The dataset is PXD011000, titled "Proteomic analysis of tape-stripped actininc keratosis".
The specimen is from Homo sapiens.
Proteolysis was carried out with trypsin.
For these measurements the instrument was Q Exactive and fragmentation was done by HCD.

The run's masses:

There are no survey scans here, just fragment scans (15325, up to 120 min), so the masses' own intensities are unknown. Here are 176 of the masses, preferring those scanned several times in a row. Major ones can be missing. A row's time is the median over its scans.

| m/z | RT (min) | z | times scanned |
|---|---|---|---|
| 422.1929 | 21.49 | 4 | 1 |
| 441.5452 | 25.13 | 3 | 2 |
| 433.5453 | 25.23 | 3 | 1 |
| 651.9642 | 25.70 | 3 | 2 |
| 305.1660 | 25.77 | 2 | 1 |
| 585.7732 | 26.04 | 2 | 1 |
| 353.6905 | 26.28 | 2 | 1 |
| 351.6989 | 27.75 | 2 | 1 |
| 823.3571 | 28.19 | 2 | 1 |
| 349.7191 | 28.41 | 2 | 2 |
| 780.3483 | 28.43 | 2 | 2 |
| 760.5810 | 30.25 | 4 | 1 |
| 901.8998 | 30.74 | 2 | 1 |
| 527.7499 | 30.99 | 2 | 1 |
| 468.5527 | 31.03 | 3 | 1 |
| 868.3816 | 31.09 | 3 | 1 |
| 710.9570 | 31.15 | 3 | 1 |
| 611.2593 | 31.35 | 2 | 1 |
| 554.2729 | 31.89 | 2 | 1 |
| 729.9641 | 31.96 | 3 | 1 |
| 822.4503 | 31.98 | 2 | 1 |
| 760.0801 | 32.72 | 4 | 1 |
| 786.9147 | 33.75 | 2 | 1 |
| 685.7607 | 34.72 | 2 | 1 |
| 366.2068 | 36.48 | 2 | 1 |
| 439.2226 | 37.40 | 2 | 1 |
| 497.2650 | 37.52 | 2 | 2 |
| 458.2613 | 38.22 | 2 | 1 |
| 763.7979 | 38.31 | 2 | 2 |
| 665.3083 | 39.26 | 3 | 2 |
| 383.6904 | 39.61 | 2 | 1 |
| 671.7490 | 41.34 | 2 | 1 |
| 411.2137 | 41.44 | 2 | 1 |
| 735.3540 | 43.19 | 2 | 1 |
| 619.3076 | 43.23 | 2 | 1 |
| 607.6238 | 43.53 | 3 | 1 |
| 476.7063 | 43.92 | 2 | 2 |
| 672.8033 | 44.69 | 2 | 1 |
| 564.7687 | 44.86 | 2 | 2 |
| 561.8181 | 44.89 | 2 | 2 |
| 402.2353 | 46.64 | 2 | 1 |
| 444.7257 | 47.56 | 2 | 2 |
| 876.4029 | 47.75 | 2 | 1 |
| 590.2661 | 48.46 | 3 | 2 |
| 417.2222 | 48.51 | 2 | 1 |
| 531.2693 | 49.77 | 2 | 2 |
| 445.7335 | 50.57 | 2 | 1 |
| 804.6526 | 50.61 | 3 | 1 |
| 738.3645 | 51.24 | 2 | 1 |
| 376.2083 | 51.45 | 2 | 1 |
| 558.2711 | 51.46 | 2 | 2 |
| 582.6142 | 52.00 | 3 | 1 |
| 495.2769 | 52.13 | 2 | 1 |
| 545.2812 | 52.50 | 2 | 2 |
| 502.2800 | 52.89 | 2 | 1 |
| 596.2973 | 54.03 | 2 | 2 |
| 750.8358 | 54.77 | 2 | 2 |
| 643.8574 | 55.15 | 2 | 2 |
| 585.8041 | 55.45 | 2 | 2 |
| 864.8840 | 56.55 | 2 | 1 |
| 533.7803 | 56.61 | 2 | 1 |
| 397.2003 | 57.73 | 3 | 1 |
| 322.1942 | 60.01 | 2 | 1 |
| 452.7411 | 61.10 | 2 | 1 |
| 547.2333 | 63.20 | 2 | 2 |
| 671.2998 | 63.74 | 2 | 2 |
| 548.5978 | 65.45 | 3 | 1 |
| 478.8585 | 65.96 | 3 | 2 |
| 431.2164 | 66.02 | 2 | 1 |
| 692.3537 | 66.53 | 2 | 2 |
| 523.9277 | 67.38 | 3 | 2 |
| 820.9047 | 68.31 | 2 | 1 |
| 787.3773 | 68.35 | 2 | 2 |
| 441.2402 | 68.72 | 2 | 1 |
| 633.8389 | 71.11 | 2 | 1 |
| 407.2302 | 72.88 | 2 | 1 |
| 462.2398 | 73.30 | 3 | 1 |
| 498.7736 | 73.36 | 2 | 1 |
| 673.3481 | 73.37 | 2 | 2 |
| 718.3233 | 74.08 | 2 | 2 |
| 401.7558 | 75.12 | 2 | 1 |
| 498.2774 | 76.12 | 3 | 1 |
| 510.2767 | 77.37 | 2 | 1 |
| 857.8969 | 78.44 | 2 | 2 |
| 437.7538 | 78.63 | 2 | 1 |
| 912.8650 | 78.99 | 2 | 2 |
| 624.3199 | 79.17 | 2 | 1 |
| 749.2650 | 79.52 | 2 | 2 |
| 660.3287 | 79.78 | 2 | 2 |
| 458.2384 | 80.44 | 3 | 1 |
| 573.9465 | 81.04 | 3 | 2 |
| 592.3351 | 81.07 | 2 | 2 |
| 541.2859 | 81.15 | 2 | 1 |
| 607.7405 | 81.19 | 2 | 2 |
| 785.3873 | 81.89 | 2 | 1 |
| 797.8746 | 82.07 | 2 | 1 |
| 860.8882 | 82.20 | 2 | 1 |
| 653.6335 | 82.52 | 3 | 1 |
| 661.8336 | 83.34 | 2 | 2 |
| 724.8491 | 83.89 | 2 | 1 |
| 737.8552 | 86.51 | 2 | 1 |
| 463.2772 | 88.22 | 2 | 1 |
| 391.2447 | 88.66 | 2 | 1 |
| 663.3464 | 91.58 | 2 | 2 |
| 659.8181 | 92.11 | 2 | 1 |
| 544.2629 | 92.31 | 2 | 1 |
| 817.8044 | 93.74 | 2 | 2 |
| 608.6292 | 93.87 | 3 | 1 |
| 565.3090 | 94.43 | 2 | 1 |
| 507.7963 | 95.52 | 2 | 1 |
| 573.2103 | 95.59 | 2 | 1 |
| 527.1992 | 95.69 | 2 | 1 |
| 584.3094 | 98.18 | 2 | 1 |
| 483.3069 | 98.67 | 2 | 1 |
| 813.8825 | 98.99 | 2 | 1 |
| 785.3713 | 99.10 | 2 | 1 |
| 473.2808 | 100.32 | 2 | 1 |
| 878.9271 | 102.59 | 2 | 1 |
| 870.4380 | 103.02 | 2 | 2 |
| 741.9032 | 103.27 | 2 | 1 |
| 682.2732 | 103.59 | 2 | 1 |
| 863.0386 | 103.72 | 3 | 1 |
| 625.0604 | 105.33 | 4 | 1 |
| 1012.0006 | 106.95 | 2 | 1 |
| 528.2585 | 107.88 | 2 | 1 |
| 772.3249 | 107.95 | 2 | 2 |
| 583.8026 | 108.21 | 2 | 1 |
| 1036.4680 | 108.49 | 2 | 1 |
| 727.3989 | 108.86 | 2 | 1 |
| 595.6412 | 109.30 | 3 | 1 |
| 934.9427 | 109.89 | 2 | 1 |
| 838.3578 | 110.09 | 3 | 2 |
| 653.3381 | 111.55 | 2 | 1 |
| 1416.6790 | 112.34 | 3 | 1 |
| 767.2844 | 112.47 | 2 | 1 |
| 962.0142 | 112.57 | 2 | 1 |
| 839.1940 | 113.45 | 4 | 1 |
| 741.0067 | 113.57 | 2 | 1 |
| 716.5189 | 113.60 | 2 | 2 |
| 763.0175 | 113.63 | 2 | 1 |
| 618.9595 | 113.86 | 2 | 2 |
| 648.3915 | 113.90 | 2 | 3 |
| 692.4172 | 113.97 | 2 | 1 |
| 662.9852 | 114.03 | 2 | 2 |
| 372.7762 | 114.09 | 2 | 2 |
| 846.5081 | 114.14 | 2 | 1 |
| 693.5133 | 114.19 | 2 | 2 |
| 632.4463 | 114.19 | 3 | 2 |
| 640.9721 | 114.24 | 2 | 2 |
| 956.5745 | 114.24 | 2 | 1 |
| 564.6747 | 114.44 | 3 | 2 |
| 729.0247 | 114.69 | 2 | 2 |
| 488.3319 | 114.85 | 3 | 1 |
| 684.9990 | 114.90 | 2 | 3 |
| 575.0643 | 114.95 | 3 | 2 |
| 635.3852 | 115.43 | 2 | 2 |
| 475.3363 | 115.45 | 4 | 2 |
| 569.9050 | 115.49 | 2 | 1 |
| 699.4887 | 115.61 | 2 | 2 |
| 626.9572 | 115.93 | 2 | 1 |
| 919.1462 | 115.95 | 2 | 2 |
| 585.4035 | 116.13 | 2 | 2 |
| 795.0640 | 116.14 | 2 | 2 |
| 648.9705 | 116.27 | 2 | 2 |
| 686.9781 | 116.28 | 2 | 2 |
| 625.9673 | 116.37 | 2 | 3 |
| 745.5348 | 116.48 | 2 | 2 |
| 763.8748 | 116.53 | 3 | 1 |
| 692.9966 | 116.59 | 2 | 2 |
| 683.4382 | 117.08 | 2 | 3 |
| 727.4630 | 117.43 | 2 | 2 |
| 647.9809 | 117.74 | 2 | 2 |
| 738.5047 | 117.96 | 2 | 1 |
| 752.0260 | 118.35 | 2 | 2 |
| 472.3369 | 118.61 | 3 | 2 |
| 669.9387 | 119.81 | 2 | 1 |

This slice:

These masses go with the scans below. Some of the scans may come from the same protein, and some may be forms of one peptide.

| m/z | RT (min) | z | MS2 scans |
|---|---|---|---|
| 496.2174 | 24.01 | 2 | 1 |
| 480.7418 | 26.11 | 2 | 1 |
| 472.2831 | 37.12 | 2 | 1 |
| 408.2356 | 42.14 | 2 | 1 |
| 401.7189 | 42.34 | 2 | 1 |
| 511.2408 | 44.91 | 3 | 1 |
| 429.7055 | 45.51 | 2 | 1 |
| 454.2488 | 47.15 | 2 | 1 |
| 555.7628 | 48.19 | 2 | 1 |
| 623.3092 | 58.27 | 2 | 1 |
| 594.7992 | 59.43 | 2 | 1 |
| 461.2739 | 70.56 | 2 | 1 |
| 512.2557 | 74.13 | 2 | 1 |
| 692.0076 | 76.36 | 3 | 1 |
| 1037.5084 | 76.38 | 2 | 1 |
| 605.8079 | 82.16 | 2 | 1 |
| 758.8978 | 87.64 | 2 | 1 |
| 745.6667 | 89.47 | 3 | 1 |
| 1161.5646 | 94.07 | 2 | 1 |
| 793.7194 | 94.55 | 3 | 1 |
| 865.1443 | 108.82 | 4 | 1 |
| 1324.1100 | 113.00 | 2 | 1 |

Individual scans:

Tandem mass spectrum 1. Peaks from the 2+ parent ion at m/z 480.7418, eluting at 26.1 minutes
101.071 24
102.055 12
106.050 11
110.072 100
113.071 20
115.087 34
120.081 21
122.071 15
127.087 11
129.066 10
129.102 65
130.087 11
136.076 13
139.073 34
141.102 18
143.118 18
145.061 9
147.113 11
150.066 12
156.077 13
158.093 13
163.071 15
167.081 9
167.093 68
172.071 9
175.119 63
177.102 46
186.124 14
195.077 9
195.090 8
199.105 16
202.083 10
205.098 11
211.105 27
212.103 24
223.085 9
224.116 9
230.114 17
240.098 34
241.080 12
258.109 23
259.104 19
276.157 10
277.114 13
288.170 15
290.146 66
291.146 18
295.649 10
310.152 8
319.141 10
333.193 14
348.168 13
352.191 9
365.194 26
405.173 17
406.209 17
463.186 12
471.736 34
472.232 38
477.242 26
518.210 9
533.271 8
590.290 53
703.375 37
Assigned peaks: 175.119 -> y1, 290.146 -> y2, 405.173 -> y3, 533.271 -> y4, 590.290 -> y5, 295.649 -> y5++, 703.375 -> y6, 352.191 -> y6++, 258.109 -> b2, 158.093 -> y1-NH3, 240.098 -> b2-H2O, 241.080 -> b2-NH3, 101.071 -> a1, 230.114 -> a2, 471.736 -> p-H2O++, 472.232 -> p-NH3++, 102.055 -> Imm-E
Rank 1: QEIGKDDR
ID confidence: 99%
Close rivals: none close

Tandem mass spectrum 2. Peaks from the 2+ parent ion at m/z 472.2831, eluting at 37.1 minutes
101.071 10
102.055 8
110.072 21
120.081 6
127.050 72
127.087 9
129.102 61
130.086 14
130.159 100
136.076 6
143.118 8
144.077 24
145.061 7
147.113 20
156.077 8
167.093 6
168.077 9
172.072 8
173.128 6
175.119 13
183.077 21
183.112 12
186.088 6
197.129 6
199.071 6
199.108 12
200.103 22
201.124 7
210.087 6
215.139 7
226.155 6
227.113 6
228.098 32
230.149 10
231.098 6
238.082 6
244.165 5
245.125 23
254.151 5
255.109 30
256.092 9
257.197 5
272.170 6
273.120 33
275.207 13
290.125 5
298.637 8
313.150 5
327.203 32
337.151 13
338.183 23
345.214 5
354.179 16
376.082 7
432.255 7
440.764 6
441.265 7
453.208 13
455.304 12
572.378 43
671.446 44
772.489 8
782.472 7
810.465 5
Assigned peaks: 147.113 -> y1, 275.207 -> y2, 572.378 -> y5, 671.446 -> y6, 772.489 -> y7, 172.072 -> b1, 273.120 -> b2, 129.102 -> y1-H2O, 130.086 -> y1-NH3, 257.197 -> y2-H2O, 255.109 -> b2-H2O, 256.092 -> b2-NH3, 354.179 -> b3-H2O, 144.077 -> a1, 245.125 -> a2, 327.203 -> internal-PTK
Rank 1: (cam)-NTVVPTKK
ID confidence: 90%
Close rivals: none close

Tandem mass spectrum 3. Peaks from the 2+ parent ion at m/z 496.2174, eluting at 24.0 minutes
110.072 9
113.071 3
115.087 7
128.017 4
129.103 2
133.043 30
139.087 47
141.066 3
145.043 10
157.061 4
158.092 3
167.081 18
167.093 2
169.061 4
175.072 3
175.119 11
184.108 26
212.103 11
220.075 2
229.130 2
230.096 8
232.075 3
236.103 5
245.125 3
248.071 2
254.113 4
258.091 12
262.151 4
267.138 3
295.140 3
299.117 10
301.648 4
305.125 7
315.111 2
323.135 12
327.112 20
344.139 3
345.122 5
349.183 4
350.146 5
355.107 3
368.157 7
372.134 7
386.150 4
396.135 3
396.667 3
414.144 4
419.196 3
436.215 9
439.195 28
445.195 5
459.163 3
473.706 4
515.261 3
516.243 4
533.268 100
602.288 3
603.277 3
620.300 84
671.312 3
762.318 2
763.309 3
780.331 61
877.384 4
Assigned peaks: 175.119 -> y1, 262.151 -> y2, 349.183 -> y3, 436.215 -> y4, 533.268 -> y5, 267.138 -> y5++, 620.300 -> y6, 780.331 -> y7, 877.384 -> y8, 439.195 -> y8++, 212.103 -> b2, 372.134 -> b3, 459.163 -> b4, 158.092 -> y1-NH3, 245.125 -> y2-NH3, 515.261 -> y5-H2O, 516.243 -> y5-NH3, 602.288 -> y6-H2O, 603.277 -> y6-NH3, 301.648 -> y6-H2O++, 762.318 -> y7-H2O, 763.309 -> y7-NH3, 184.108 -> a2, 344.139 -> a3, 157.061 -> internal-SS-H2O, 175.072 -> internal-SS, 220.075 -> internal-C(cam)S-CO, 230.096 -> internal-PC(cam)-CO, 248.071 -> internal-C(cam)S, 258.091 -> internal-PC(cam), 327.112 -> internal-PC(cam)S-H2O, 345.122 -> internal-PC(cam)S, 133.043 -> Imm-C(cam)
Rank 1: (cam)-GPC(cam)SPSSSR
ID confidence: 85%
Close rivals: none close

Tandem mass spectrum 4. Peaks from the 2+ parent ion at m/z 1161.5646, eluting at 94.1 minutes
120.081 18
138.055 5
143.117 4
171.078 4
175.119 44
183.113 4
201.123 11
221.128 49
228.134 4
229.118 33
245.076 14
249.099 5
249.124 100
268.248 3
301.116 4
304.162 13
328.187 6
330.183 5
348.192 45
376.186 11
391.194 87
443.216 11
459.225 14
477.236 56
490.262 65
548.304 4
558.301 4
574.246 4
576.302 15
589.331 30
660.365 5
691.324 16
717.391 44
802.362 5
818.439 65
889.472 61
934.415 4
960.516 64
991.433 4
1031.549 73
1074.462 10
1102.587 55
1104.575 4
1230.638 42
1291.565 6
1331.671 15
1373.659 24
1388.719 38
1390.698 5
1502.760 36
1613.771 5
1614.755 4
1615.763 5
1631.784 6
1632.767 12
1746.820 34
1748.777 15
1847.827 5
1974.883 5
Assigned peaks: 175.119 -> y1, 304.162 -> y2, 391.194 -> y3, 490.262 -> y4, 589.331 -> y5, 660.365 -> y6, 717.391 -> y7, 818.439 -> y8, 889.472 -> y9, 960.516 -> y10, 1031.549 -> y11, 1102.587 -> y12, 1230.638 -> y13, 1388.719 -> y15, 1502.760 -> y16, 1631.784 -> y17, 1746.820 -> y18, 249.124 -> b2, 348.192 -> b3, 477.236 -> b4, 576.302 -> b5, 691.324 -> b6, 934.415 -> b8, 991.433 -> b9, 1291.565 -> b12, 1613.771 -> y17-H2O, 1614.755 -> y17-NH3, 330.183 -> b3-H2O, 459.225 -> b4-H2O, 558.301 -> b5-H2O, 802.362 -> b7-H2O, 1074.462 -> b10-H2O, 221.128 -> a2, 548.304 -> a5, 201.123 -> internal-VE-CO, 228.134 -> internal-GAV, 229.118 -> internal-VE, 245.076 -> internal-DE, 301.116 -> internal-ENG, 328.187 -> internal-VEV, 376.186 -> internal-FVE, 443.216 -> internal-VEVD, 120.081 -> Imm-F, 1615.763 -> y17-NH3 isotope
Rank 1: TFVEVDENGTQAAAATGAVVSER
ID confidence: 99%
Close rivals: none close

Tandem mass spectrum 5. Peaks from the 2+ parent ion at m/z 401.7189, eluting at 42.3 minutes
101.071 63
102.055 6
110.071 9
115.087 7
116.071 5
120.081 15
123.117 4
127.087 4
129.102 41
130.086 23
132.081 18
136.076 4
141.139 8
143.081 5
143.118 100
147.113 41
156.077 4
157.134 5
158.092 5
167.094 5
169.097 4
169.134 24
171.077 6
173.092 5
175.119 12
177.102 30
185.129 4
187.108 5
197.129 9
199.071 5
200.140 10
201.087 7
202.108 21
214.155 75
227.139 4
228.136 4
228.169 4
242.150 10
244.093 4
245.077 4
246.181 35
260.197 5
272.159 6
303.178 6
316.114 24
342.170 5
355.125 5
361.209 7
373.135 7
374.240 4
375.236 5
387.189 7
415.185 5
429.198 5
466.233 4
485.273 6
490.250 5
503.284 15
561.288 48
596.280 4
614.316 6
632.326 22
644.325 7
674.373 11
Assigned peaks: 147.113 -> y1, 246.181 -> y2, 361.209 -> y3, 490.250 -> y4, 561.288 -> y5, 674.373 -> y6, 242.150 -> b2, 129.102 -> y1-H2O, 130.086 -> y1-NH3, 228.169 -> y2-H2O, 101.071 -> a1, 214.155 -> a2, 316.114 -> internal-AED, 415.185 -> internal-AEDV, 429.198 -> internal-LAED, 102.055 -> Imm-E
Rank 1: QLAEDVK
ID confidence: 99%
Close rivals: none close

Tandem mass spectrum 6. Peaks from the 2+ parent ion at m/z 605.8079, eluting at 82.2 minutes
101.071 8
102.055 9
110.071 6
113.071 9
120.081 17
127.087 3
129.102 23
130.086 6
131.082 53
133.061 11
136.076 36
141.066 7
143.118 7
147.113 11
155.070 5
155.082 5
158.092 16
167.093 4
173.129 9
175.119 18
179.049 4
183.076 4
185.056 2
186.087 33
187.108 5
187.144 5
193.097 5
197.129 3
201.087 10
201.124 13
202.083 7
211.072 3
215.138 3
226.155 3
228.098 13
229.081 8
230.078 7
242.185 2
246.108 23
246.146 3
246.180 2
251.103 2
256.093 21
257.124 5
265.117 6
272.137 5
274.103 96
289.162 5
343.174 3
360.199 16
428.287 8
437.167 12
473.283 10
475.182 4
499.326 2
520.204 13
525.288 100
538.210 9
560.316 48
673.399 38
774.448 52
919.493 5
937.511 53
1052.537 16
Assigned peaks: 175.119 -> y1, 289.162 -> y2, 360.199 -> y3, 473.283 -> y4, 560.316 -> y5, 673.399 -> y6, 774.448 -> y7, 937.511 -> y8, 1052.537 -> y9, 274.103 -> b2, 437.167 -> b3, 538.210 -> b4, 158.092 -> y1-NH3, 272.137 -> y2-NH3, 343.174 -> y3-NH3, 919.493 -> y8-H2O, 256.093 -> b2-H2O, 520.204 -> b4-H2O, 131.082 -> a1, 246.108 -> a2, 173.129 -> internal-LS-CO, 186.087 -> internal-AN, 187.144 -> internal-TL-CO, 197.129 -> internal-TL-H2O, 201.124 -> internal-LS, 215.138 -> internal-TL, 265.117 -> internal-YT, 136.076 -> Imm-Y
Rank 1: (cam)-TDYTLSIANR
ID confidence: 85%
Close rivals: none close

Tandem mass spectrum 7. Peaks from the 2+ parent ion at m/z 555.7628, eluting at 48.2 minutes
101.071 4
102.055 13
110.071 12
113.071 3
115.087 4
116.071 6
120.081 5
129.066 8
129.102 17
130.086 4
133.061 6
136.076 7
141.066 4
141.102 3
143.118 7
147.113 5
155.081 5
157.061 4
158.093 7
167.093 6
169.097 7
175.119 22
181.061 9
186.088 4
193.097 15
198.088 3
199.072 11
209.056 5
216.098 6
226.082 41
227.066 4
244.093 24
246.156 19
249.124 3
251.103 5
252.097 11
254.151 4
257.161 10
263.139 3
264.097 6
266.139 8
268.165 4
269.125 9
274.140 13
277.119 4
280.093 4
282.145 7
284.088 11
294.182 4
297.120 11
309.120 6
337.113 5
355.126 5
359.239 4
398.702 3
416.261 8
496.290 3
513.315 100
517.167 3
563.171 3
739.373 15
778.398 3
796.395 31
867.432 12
Assigned peaks: 175.119 -> y1, 246.156 -> y2, 359.239 -> y3, 416.261 -> y4, 513.315 -> y5, 257.161 -> y5++, 739.373 -> y7, 796.395 -> y8, 398.702 -> y8++, 867.432 -> y9, 244.093 -> b2, 158.093 -> y1-NH3, 496.290 -> y5-NH3, 226.082 -> b2-H2O, 227.066 -> b2-NH3, 297.120 -> b3-H2O, 355.126 -> b4-NH3, 102.055 -> a1, 216.098 -> a2, 101.071 -> internal-AG-CO, 129.066 -> internal-AG, 155.081 -> internal-PG, 186.088 -> internal-NA, 252.097 -> internal-D(-h2o)PG, 268.165 -> internal-PGL, 284.088 -> internal-GED(-h2o)
Rank 1: ENAGED(-h2o)PGLAR
ID confidence: 75%
Close rivals: ENAGE(-h2o)DPGLAR (prob. 15%)

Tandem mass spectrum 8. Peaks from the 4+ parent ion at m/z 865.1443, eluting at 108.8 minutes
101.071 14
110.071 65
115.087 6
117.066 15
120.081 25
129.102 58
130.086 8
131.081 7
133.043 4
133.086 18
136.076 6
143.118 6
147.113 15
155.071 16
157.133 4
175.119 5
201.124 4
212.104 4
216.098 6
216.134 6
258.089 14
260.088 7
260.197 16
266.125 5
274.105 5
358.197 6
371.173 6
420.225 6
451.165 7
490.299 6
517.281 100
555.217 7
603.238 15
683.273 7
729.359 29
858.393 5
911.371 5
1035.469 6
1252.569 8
Assigned peaks: 147.113 -> y1, 260.197 -> y2, 420.225 -> y3, 517.281 -> y4, 729.359 -> y6, 858.393 -> y7, 260.088 -> b2, 555.217 -> b5, 683.273 -> b6, 1252.569 -> b11, 129.102 -> y1-H2O, 130.086 -> y1-NH3, 117.066 -> a1, 216.098 -> internal-SQ, 216.134 -> internal-SK, 258.089 -> internal-PC(cam), 266.125 -> internal-HQ, 274.105 -> internal-DSA, 371.173 -> internal-PC(cam)L, 101.071 -> Imm-Q, 110.071 -> Imm-H, 120.081 -> Imm-F, 133.043 -> Imm-C(cam)
Rank 1: (cam)-SDSAHQIDEVLHFNEFSQNESKEPDPC(cam)LK
ID confidence: 35%
Close rivals: none close

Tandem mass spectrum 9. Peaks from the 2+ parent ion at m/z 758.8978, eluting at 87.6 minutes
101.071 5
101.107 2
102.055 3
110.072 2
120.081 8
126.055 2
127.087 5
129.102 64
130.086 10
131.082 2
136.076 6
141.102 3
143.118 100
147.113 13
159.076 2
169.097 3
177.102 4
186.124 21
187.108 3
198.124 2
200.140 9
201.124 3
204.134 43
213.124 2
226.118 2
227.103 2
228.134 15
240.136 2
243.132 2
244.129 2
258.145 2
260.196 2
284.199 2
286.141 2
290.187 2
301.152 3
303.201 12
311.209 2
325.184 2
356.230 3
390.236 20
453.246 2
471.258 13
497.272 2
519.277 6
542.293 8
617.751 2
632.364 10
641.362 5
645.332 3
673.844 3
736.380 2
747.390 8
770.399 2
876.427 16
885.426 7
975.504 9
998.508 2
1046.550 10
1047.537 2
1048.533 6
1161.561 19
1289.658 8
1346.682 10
Assigned peaks: 147.113 -> y1, 204.134 -> y2, 303.201 -> y3, 390.236 -> y4, 519.277 -> y5, 632.364 -> y6, 747.390 -> y7, 876.427 -> y8, 975.504 -> y9, 1161.561 -> y11, 1289.658 -> y12, 645.332 -> y12++, 1346.682 -> y13, 673.844 -> y13++, 228.134 -> b2, 356.230 -> b3, 471.258 -> b4, 542.293 -> b5, 641.362 -> b6, 770.399 -> b7, 885.426 -> b8, 998.508 -> b9, 129.102 -> y1-H2O, 130.086 -> y1-NH3, 186.124 -> y2-H2O, 187.108 -> y2-NH3, 453.246 -> b4-H2O, 143.118 -> a1, 200.140 -> a2, 243.132 -> internal-LE, 244.129 -> internal-KD, 286.141 -> internal-DAV, 301.152 -> internal-GKD, 101.107 -> Imm-K, 102.055 -> Imm-E
Rank 1: (cam)-LGKDAVEDLESVGK
ID confidence: 90%
Close rivals: none close

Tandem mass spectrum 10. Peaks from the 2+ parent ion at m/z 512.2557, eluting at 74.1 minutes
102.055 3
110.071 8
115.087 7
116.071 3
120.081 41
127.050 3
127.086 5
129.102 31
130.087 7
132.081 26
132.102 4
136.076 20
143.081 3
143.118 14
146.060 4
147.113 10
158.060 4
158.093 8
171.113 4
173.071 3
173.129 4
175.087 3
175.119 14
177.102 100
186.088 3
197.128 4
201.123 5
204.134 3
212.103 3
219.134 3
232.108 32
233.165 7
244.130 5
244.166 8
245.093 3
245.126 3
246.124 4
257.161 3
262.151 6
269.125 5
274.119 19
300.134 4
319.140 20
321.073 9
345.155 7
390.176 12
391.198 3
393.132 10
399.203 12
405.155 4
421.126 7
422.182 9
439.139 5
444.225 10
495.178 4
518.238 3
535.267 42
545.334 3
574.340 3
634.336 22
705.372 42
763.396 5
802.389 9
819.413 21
Assigned peaks: 175.119 -> y1, 262.151 -> y2, 422.182 -> y3, 535.267 -> y4, 634.336 -> y5, 705.372 -> y6, 819.413 -> y7, 319.140 -> b2, 390.176 -> b3, 158.093 -> y1-NH3, 245.126 -> y2-NH3, 405.155 -> y3-NH3, 518.238 -> y4-NH3, 802.389 -> y7-NH3, 177.102 -> a1, 143.118 -> internal-AV-CO, 171.113 -> internal-AV, 186.088 -> internal-NA, 444.225 -> internal-AVLC(cam), 120.081 -> Imm-F
Rank 1: (cam)-FNAVLC(cam)SR
ID confidence: 90%
Close rivals: none close

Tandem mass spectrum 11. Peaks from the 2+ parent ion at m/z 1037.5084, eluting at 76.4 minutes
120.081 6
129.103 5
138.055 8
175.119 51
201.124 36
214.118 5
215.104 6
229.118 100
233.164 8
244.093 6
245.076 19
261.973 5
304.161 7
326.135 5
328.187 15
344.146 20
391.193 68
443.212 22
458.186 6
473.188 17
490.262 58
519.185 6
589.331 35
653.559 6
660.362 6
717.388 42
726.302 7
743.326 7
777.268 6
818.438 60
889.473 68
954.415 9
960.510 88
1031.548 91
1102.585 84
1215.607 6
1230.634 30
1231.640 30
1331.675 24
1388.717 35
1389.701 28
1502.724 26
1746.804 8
Against scan 4, the neutral mass is about 248.11 Da lighter. Recurring here: scan 4's y7, y8, y9, y10, y11, y12, y13 and y15. Shifted by that mass: that scan's b4 to 229.118 (b2 here), b5 to 328.187 (b3 here), b6 to 443.212 (b4 here), b9 to 743.326 (b7 here).
Assigned peaks: 175.119 -> y1, 304.161 -> y2, 391.193 -> y3, 490.262 -> y4, 589.331 -> y5, 660.362 -> y6, 717.388 -> y7, 818.438 -> y8, 889.473 -> y9, 960.510 -> y10, 1031.548 -> y11, 1102.585 -> y12, 1230.634 -> y13, 1388.717 -> y15, 229.118 -> b2, 328.187 -> b3, 443.212 -> b4, 743.326 -> b7, 726.302 -> b7-NH3, 954.415 -> b9-H2O, 201.124 -> a2, 214.118 -> internal-AAA, 215.104 -> internal-VD, 244.093 -> internal-EN, 245.076 -> internal-DE, 326.135 -> internal-EVD-H2O, 344.146 -> internal-EVD, 458.186 -> internal-VDEN, 473.188 -> internal-EVDE, 1231.640 -> y13 isotope
Rank 1: VEVDENGTQAAAATGAVVSER
ID confidence: 99%
Close rivals: none close

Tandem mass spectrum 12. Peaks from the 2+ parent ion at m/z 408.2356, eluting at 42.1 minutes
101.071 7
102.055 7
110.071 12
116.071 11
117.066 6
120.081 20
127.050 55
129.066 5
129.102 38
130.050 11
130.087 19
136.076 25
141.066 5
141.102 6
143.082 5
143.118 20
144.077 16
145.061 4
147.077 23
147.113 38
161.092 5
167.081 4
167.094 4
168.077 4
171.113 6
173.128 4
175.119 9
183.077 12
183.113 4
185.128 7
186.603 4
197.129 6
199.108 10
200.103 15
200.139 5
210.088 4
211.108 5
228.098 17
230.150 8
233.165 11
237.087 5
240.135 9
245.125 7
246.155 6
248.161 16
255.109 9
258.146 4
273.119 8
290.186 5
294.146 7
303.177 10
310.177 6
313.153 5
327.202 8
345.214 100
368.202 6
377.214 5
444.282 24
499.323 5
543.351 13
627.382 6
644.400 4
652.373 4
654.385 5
Compared with scan 2, this peptide measures about 128.10 Da lighter. Shared peaks include that scan's b2 and y1. Shifted by that mass: scan 2's y5 to 444.282 (y4 here), y6 to 543.351 (y5 here), y7 to 644.400 (y6 here).
Assigned peaks: 147.113 -> y1, 248.161 -> y2, 345.214 -> y3, 444.282 -> y4, 543.351 -> y5, 644.400 -> y6, 273.119 -> b2, 129.102 -> y1-H2O, 130.087 -> y1-NH3, 230.150 -> y2-H2O, 327.202 -> y3-H2O, 255.109 -> b2-H2O, 144.077 -> a1, 245.125 -> a2
Rank 1: (cam)-NTVVPTK
ID confidence: 90%
Close rivals: none close

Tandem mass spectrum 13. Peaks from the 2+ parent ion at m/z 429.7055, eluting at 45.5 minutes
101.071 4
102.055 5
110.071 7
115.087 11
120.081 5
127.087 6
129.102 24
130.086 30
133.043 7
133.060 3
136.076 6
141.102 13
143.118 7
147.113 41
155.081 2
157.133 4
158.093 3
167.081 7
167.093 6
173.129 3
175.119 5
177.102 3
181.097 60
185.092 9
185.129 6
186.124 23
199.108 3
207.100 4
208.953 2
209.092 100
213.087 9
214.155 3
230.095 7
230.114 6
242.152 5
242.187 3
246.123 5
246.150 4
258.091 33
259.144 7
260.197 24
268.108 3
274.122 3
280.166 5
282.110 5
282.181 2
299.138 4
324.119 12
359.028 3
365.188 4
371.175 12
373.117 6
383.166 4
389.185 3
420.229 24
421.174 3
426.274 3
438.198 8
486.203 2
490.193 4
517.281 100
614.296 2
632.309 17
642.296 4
Assigned peaks: 147.113 -> y1, 260.197 -> y2, 420.229 -> y3, 517.281 -> y4, 259.144 -> y4++, 632.309 -> y5, 365.188 -> y6++, 129.102 -> y1-H2O, 130.086 -> y1-NH3, 242.187 -> y2-H2O, 614.296 -> y5-H2O, 209.092 -> b2-H2O, 324.119 -> b3-H2O, 421.174 -> b4-H2O, 102.055 -> a1, 199.108 -> a2, 185.092 -> internal-PD-CO, 213.087 -> internal-PD, 230.095 -> internal-PC(cam)-CO, 258.091 -> internal-PC(cam), 274.122 -> internal-C(cam)L, 371.175 -> internal-PC(cam)L, 373.117 -> internal-DPC(cam), 486.203 -> internal-DPC(cam)L, 133.043 -> Imm-C(cam)
Rank 1: EPDPC(cam)LK
ID confidence: 99%
Close rivals: none close

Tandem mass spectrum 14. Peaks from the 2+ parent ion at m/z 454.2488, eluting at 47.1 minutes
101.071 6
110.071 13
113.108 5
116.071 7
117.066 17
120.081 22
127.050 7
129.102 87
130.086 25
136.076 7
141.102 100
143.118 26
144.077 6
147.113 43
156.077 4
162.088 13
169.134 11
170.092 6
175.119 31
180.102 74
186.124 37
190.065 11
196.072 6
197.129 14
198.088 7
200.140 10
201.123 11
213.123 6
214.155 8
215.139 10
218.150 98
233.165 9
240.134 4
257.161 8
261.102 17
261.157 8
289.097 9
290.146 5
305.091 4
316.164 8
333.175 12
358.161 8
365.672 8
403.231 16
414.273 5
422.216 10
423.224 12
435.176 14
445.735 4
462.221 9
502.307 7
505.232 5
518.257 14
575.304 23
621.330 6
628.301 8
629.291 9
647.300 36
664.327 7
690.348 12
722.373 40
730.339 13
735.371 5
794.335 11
Assigned peaks: 147.113 -> y1, 218.150 -> y2, 333.175 -> y3, 462.221 -> y4, 575.304 -> y5, 722.373 -> y6, 186.124 -> b1, 690.348 -> b5, 129.102 -> y1-H2O, 130.086 -> y1-NH3, 200.140 -> y2-H2O, 201.123 -> y2-NH3, 316.164 -> b2-NH3, 445.735 -> p-NH3++, 358.161 -> internal-LED, 505.232 -> internal-FLED, 120.081 -> Imm-F
Rank 1: (cam)-KFLEDAK
ID confidence: 90%
Close rivals: none close

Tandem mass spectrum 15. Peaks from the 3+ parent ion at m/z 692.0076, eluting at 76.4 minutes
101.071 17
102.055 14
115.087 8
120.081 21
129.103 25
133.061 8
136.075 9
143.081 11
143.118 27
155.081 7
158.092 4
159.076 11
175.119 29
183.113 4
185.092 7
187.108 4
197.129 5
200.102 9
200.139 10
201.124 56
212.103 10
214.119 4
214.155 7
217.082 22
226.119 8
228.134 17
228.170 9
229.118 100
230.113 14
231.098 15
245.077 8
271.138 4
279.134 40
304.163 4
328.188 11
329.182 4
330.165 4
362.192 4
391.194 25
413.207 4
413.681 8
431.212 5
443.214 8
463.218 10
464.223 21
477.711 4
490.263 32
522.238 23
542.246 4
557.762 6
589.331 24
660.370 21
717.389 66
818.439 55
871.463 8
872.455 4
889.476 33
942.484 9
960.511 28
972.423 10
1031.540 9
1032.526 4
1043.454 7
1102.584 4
Same neutral mass as scan 11, in a different charge state and at about the same time. The peaks in common include that scan's y5, y6, y7, y8, y9, y10, y11 and y12.
Assigned peaks: 175.119 -> y1, 304.163 -> y2, 391.194 -> y3, 490.263 -> y4, 589.331 -> y5, 660.370 -> y6, 717.389 -> y7, 818.439 -> y8, 889.476 -> y9, 960.511 -> y10, 1031.540 -> y11, 1102.584 -> y12, 229.118 -> b2, 328.188 -> b3, 443.214 -> b4, 972.423 -> b9, 158.092 -> y1-NH3, 871.463 -> y9-H2O, 872.455 -> y9-NH3, 201.124 -> a2, 115.087 -> internal-AA-CO, 143.081 -> internal-AA, 159.076 -> internal-GT, 187.108 -> internal-VS, 200.102 -> internal-QA, 212.103 -> internal-TQ-H2O, 214.119 -> internal-AAA, 217.082 -> internal-SE, 228.134 -> internal-GAV, 230.113 -> internal-TQ, 245.077 -> internal-DE, 271.138 -> internal-QAA, 329.182 -> internal-TGAV, 101.071 -> Imm-Q, 102.055 -> Imm-E
Rank 1: VEVDENGTQAAAATGAVVSER
ID confidence: 99%
Close rivals: none close

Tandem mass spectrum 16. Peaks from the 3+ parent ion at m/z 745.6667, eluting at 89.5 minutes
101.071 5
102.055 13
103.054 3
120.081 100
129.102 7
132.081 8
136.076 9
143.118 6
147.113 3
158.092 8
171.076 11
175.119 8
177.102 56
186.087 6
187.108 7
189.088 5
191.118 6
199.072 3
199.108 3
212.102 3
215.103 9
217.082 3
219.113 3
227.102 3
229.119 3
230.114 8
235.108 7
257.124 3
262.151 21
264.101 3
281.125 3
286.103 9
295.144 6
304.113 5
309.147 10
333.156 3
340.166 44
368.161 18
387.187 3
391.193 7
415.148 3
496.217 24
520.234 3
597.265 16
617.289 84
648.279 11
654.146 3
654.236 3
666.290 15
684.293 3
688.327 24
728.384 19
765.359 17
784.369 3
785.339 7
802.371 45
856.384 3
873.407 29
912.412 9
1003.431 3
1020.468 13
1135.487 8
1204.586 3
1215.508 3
Assigned peaks: 175.119 -> y1, 262.151 -> y2, 391.193 -> y3, 520.234 -> y4, 617.289 -> y5, 309.147 -> y5++, 688.327 -> y6, 802.371 -> y7, 873.407 -> y8, 1020.468 -> y9, 1135.487 -> y10, 368.161 -> b2, 496.217 -> b3, 597.265 -> b4, 684.293 -> b5, 912.412 -> b7, 1215.508 -> b10, 158.092 -> y1-NH3, 785.339 -> y7-NH3, 856.384 -> y8-NH3, 666.290 -> b5-H2O, 765.359 -> b6-H2O, 177.102 -> a1, 340.166 -> a2, 171.076 -> internal-TS-H2O, 186.087 -> internal-AN, 187.108 -> internal-SV, 189.088 -> internal-TS, 191.118 -> internal-FA-CO, 199.072 -> internal-ES-H2O, 199.108 -> internal-PE-CO, 212.102 -> internal-QT-H2O, 217.082 -> internal-ES, 219.113 -> internal-FA, 227.102 -> internal-PE, 229.119 -> internal-VE, 230.114 -> internal-QT, 257.124 -> internal-ANA, 286.103 -> internal-STD-H2O, 304.113 -> internal-STD, 333.156 -> internal-FAN, 101.071 -> Imm-Q, 102.055 -> Imm-E, 120.081 -> Imm-F, 136.076 -> Imm-Y
Rank 1: (cam)-FYQTSVESTDFANAPEESR
ID confidence: 70%
Close rivals: none close

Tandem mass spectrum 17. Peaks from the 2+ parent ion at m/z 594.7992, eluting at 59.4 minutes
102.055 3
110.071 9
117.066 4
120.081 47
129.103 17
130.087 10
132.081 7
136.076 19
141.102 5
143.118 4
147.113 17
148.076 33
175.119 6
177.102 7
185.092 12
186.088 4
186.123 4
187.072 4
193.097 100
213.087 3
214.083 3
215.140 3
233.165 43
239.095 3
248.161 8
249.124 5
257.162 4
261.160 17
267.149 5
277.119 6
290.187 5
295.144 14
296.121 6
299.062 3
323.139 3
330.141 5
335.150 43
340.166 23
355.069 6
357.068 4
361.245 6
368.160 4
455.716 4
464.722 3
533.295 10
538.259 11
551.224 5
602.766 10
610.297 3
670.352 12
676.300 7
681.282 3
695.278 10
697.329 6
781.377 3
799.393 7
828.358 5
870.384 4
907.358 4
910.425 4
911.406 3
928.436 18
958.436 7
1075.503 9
Assigned peaks: 147.113 -> y1, 248.161 -> y2, 361.245 -> y3, 533.295 -> y5, 267.149 -> y5++, 670.352 -> y6, 799.393 -> y7, 928.436 -> y8, 464.722 -> y8++, 1075.503 -> y9, 538.259 -> y9++, 261.160 -> b2, 828.358 -> b7, 129.103 -> y1-H2O, 130.087 -> y1-NH3, 781.377 -> y7-H2O, 910.425 -> y8-H2O, 911.406 -> y8-NH3, 455.716 -> y8-H2O++, 233.165 -> a2, 102.055 -> Imm-E, 110.071 -> Imm-H, 120.081 -> Imm-F
Rank 1: IFEEHGDLTK
ID confidence: 99%
Close rivals: none close

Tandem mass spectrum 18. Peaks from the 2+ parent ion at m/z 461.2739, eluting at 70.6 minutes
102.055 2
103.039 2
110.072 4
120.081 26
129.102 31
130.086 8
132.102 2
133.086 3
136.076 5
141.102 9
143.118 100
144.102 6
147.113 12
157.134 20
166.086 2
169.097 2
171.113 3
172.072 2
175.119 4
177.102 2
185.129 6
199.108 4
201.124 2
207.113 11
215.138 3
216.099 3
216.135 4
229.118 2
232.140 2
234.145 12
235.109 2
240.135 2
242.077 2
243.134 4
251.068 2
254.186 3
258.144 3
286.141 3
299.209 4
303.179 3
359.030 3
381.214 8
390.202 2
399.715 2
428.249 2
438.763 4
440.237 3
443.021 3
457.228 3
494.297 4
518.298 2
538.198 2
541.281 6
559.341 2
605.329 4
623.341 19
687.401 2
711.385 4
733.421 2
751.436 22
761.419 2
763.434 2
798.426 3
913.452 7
Assigned peaks: 147.113 -> y1, 234.145 -> y2, 381.214 -> y3, 494.297 -> y4, 623.341 -> y5, 751.436 -> y6, 171.113 -> b1, 299.209 -> b2, 428.249 -> b3, 129.102 -> y1-H2O, 130.086 -> y1-NH3, 216.135 -> y2-H2O, 605.329 -> y5-H2O, 733.421 -> y6-H2O, 143.118 -> a1, 207.113 -> internal-FS-CO, 215.138 -> internal-EL-CO, 235.109 -> internal-FS, 240.135 -> internal-KE-H2O, 243.134 -> internal-EL, 258.144 -> internal-KE, 390.202 -> internal-ELF, 518.298 -> internal-KELF, 102.055 -> Imm-E, 120.081 -> Imm-F
Rank 1: (cam)-IKELFSK
ID confidence: 90%
Close rivals: none close

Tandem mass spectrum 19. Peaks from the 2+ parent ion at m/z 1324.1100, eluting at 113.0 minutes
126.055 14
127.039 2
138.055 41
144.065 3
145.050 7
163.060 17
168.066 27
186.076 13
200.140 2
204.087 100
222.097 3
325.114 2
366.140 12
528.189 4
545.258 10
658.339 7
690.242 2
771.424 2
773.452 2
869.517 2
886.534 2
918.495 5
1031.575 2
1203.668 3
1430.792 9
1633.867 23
Assigned peaks: 545.258 -> y5, 658.339 -> y6, 771.424 -> y7, 918.495 -> y8, 1031.575 -> y9, 1203.668 -> y11, 773.452 -> b7, 886.534 -> b8, 869.517 -> b8-NH3, 200.140 -> a2, 138.055 -> oxonium HexNAc fragment, 144.065 -> oxonium HexNAc fragment, 168.066 -> oxonium HexNAc-2H2O, 186.076 -> oxonium HexNAc-H2O, 204.087 -> oxonium HexNAc, 366.140 -> oxonium HexHexNAc, 528.189 -> oxonium Hex2HexNAc, 1430.792 -> Y0, 1633.867 -> Y1
Rank 1: N(HexNAc2Hex5)ITAIFILPDEGK
ID confidence: 90%
Close rivals: none close

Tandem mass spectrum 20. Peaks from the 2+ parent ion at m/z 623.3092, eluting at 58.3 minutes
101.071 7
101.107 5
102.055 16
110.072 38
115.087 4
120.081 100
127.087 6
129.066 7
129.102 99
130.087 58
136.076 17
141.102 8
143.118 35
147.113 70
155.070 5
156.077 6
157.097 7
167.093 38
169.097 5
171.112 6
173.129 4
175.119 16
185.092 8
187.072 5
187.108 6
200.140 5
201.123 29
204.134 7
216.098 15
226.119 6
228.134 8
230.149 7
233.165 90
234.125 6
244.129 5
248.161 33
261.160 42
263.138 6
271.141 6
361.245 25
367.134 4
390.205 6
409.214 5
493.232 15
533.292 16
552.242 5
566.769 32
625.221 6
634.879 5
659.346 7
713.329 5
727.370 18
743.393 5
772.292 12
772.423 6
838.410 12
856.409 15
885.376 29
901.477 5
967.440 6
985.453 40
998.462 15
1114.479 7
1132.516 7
Relative to scan 17, the neutral mass is about 57.02 Da heavier. Shared peaks include scan 17's b2, y1, y2, y3 and y5. Shifted by that mass, divided by the ion's charge: scan 17's b7 to 885.376, y6 to 727.370, y7 to 856.409, y8 to 985.453, y8++ to 493.232.
Assigned peaks: 147.113 -> y1, 248.161 -> y2, 361.245 -> y3, 533.292 -> y5, 727.370 -> y6, 856.409 -> y7, 985.453 -> y8, 493.232 -> y8++, 1132.516 -> y9, 566.769 -> y9++, 261.160 -> b2, 390.205 -> b3, 713.329 -> b5, 885.376 -> b7, 998.462 -> b8, 129.102 -> y1-H2O, 130.087 -> y1-NH3, 230.149 -> y2-H2O, 838.410 -> y7-H2O, 967.440 -> y8-H2O, 233.165 -> a2, 367.134 -> internal-H(cam)GD, 101.107 -> Imm-K, 102.055 -> Imm-E, 110.072 -> Imm-H, 120.081 -> Imm-F
Rank 1: IFEEH(cam)GDLTK
ID confidence: 75%
Close rivals: none close

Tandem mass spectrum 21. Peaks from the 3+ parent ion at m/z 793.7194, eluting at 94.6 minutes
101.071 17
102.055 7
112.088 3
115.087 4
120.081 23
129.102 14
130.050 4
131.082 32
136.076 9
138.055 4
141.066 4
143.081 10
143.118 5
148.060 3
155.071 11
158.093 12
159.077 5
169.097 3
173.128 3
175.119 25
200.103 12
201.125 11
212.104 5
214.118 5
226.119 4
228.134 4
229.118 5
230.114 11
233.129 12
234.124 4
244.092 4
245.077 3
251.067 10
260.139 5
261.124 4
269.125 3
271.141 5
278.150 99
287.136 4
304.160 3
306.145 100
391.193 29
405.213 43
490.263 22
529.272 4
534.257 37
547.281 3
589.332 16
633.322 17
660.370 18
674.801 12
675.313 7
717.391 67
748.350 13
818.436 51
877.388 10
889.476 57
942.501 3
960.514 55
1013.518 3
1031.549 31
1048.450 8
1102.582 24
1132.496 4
Against scan 4, the neutral mass is about 57.02 Da heavier. Shared peaks include that scan's y5, y6, y7, y8, y9, y10, y11 and y12. Shifted by that mass: scan 4's b2 to 306.145, b3 to 405.213, b4 to 534.257, b5 to 633.322, b6 to 748.350.
Assigned peaks: 175.119 -> y1, 304.160 -> y2, 391.193 -> y3, 490.263 -> y4, 589.332 -> y5, 660.370 -> y6, 717.391 -> y7, 818.436 -> y8, 889.476 -> y9, 960.514 -> y10, 1031.549 -> y11, 1102.582 -> y12, 159.077 -> b1, 306.145 -> b2, 405.213 -> b3, 534.257 -> b4, 633.322 -> b5, 748.350 -> b6, 877.388 -> b7, 1048.450 -> b9, 158.093 -> y1-NH3, 287.136 -> y2-NH3, 942.501 -> y10-H2O, 1132.496 -> b10-NH3, 131.082 -> a1, 278.150 -> a2, 115.087 -> internal-AA-CO, 143.081 -> internal-AA, 200.103 -> internal-QA, 201.125 -> internal-VE-CO, 212.104 -> internal-TQ-H2O, 214.118 -> internal-AAA, 228.134 -> internal-GAV, 229.118 -> internal-VE, 230.114 -> internal-TQ, 244.092 -> internal-EN, 245.077 -> internal-DE, 271.141 -> internal-QAA, 101.071 -> Imm-Q, 102.055 -> Imm-E, 112.088 -> Imm-R-NH3, 120.081 -> Imm-F
Rank 1: (cam)-TFVEVDENGTQAAAATGAVVSER
ID confidence: 90%
Close rivals: none close

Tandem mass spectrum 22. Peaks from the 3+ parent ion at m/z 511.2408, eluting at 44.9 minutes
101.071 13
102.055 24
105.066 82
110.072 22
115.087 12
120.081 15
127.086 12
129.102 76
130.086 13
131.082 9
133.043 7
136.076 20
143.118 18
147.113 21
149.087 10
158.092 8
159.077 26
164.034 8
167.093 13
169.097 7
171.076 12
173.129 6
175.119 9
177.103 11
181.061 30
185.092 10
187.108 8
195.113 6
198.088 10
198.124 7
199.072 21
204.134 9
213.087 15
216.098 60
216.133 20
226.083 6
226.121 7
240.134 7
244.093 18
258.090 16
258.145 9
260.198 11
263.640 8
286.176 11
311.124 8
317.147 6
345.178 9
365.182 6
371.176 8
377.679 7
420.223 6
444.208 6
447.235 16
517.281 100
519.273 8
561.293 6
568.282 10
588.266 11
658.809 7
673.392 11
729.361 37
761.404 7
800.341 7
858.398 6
Compared with scan 13, this peptide measures about 673.30 Da heavier. Recurring here: that scan's y1, y2, y3, y4 and y6++.
Assigned peaks: 147.113 -> y1, 260.198 -> y2, 420.223 -> y3, 517.281 -> y4, 729.361 -> y6, 365.182 -> y6++, 858.398 -> y7, 658.809 -> y11++, 216.098 -> b2, 129.102 -> y1-H2O, 130.086 -> y1-NH3, 198.088 -> b2-H2O, 199.072 -> b2-NH3, 345.178 -> internal-ESK, 371.176 -> internal-PC(cam)L, 101.071 -> Imm-Q, 102.055 -> Imm-E, 133.043 -> Imm-C(cam)
Rank 1: SQNESKEPDPC(cam)LK
ID confidence: 99%
Close rivals: none close

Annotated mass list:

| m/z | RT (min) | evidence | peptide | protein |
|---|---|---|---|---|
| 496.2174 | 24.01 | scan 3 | (cam)-GPC(cam)SPSSSR | CDSN |
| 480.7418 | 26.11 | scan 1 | QEIGKDDR | SERPINB12 |
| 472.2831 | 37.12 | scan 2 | (cam)-NTVVPTKK | HSPA5 |
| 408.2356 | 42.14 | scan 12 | (cam)-NTVVPTK | HSPA5 |
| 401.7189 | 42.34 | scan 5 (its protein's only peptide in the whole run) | QLAEDVK | NFKB1 (rests on one peptide) |
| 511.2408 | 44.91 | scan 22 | SQNESKEPDPC(cam)LK | SERPINB12 |
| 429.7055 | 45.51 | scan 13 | EPDPC(cam)LK | SERPINB12 |
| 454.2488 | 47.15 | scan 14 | (cam)-KFLEDAK | SERPINA12 |
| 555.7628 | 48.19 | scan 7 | ENAGED(-h2o)PGLAR (site uncertain) | DCD |
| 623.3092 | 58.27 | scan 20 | IFEEH(cam)GDLTK (uncertain) | SERPINA12, if the peptide is right |
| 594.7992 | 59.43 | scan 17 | IFEEHGDLTK | SERPINA12 |
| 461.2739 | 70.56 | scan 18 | (cam)-IKELFSK | SERPINB12 |
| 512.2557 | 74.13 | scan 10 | (cam)-FNAVLC(cam)SR | ANXA11 |
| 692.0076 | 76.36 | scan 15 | VEVDENGTQAAAATGAVVSER | SERPINB12 |
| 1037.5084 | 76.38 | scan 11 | VEVDENGTQAAAATGAVVSER | SERPINB12 |
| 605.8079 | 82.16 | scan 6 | (cam)-TDYTLSIANR | SERPINB12 |
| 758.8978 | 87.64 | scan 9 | (cam)-LGKDAVEDLESVGK | DCD |
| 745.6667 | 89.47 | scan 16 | (cam)-FYQTSVESTDFANAPEESR (uncertain) | SERPINB4, if the peptide is right |
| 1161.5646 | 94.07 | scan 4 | TFVEVDENGTQAAAATGAVVSER | SERPINB12 |
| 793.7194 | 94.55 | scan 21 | (cam)-TFVEVDENGTQAAAATGAVVSER | SERPINB12 |
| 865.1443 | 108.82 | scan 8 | (cam)-SDSAHQIDEVLHFNEFSQNESKEPDPC(cam)LK (only a guess) | SERPINB12, if the peptide is right |
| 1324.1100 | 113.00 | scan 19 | N(HexNAc2Hex5)ITAIFILPDEGK | SERPINA12 |

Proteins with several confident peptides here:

- Scans 1, 4, 6, 11, 13, 15, 18, 21 and 22: 7 peptides of Serpin B12 (SERPINB12, Q96P63). These scans cover residues 17-24, 64-76, 108-117, 170-176 and 348-370 of its 405 residues. Scan 8 may belong here too.
- Scans 2 and 12: 2 peptides of Endoplasmic reticulum chaperone BiP (HSPA5, P11021). These scans cover residues 440-447 of its 654 residues.
- Scans 7 and 9: 2 peptides of Dermcidin (DCD, P81605). These scans cover residues 43-53 and 83-96 of its 110 residues.
- Scans 14, 17 and 19: 3 peptides of Serpin A12 (SERPINA12, Q8IW75). These scans cover residues 149-155, 267-279 and 331-340 of its 414 residues. Scan 20 may belong here too.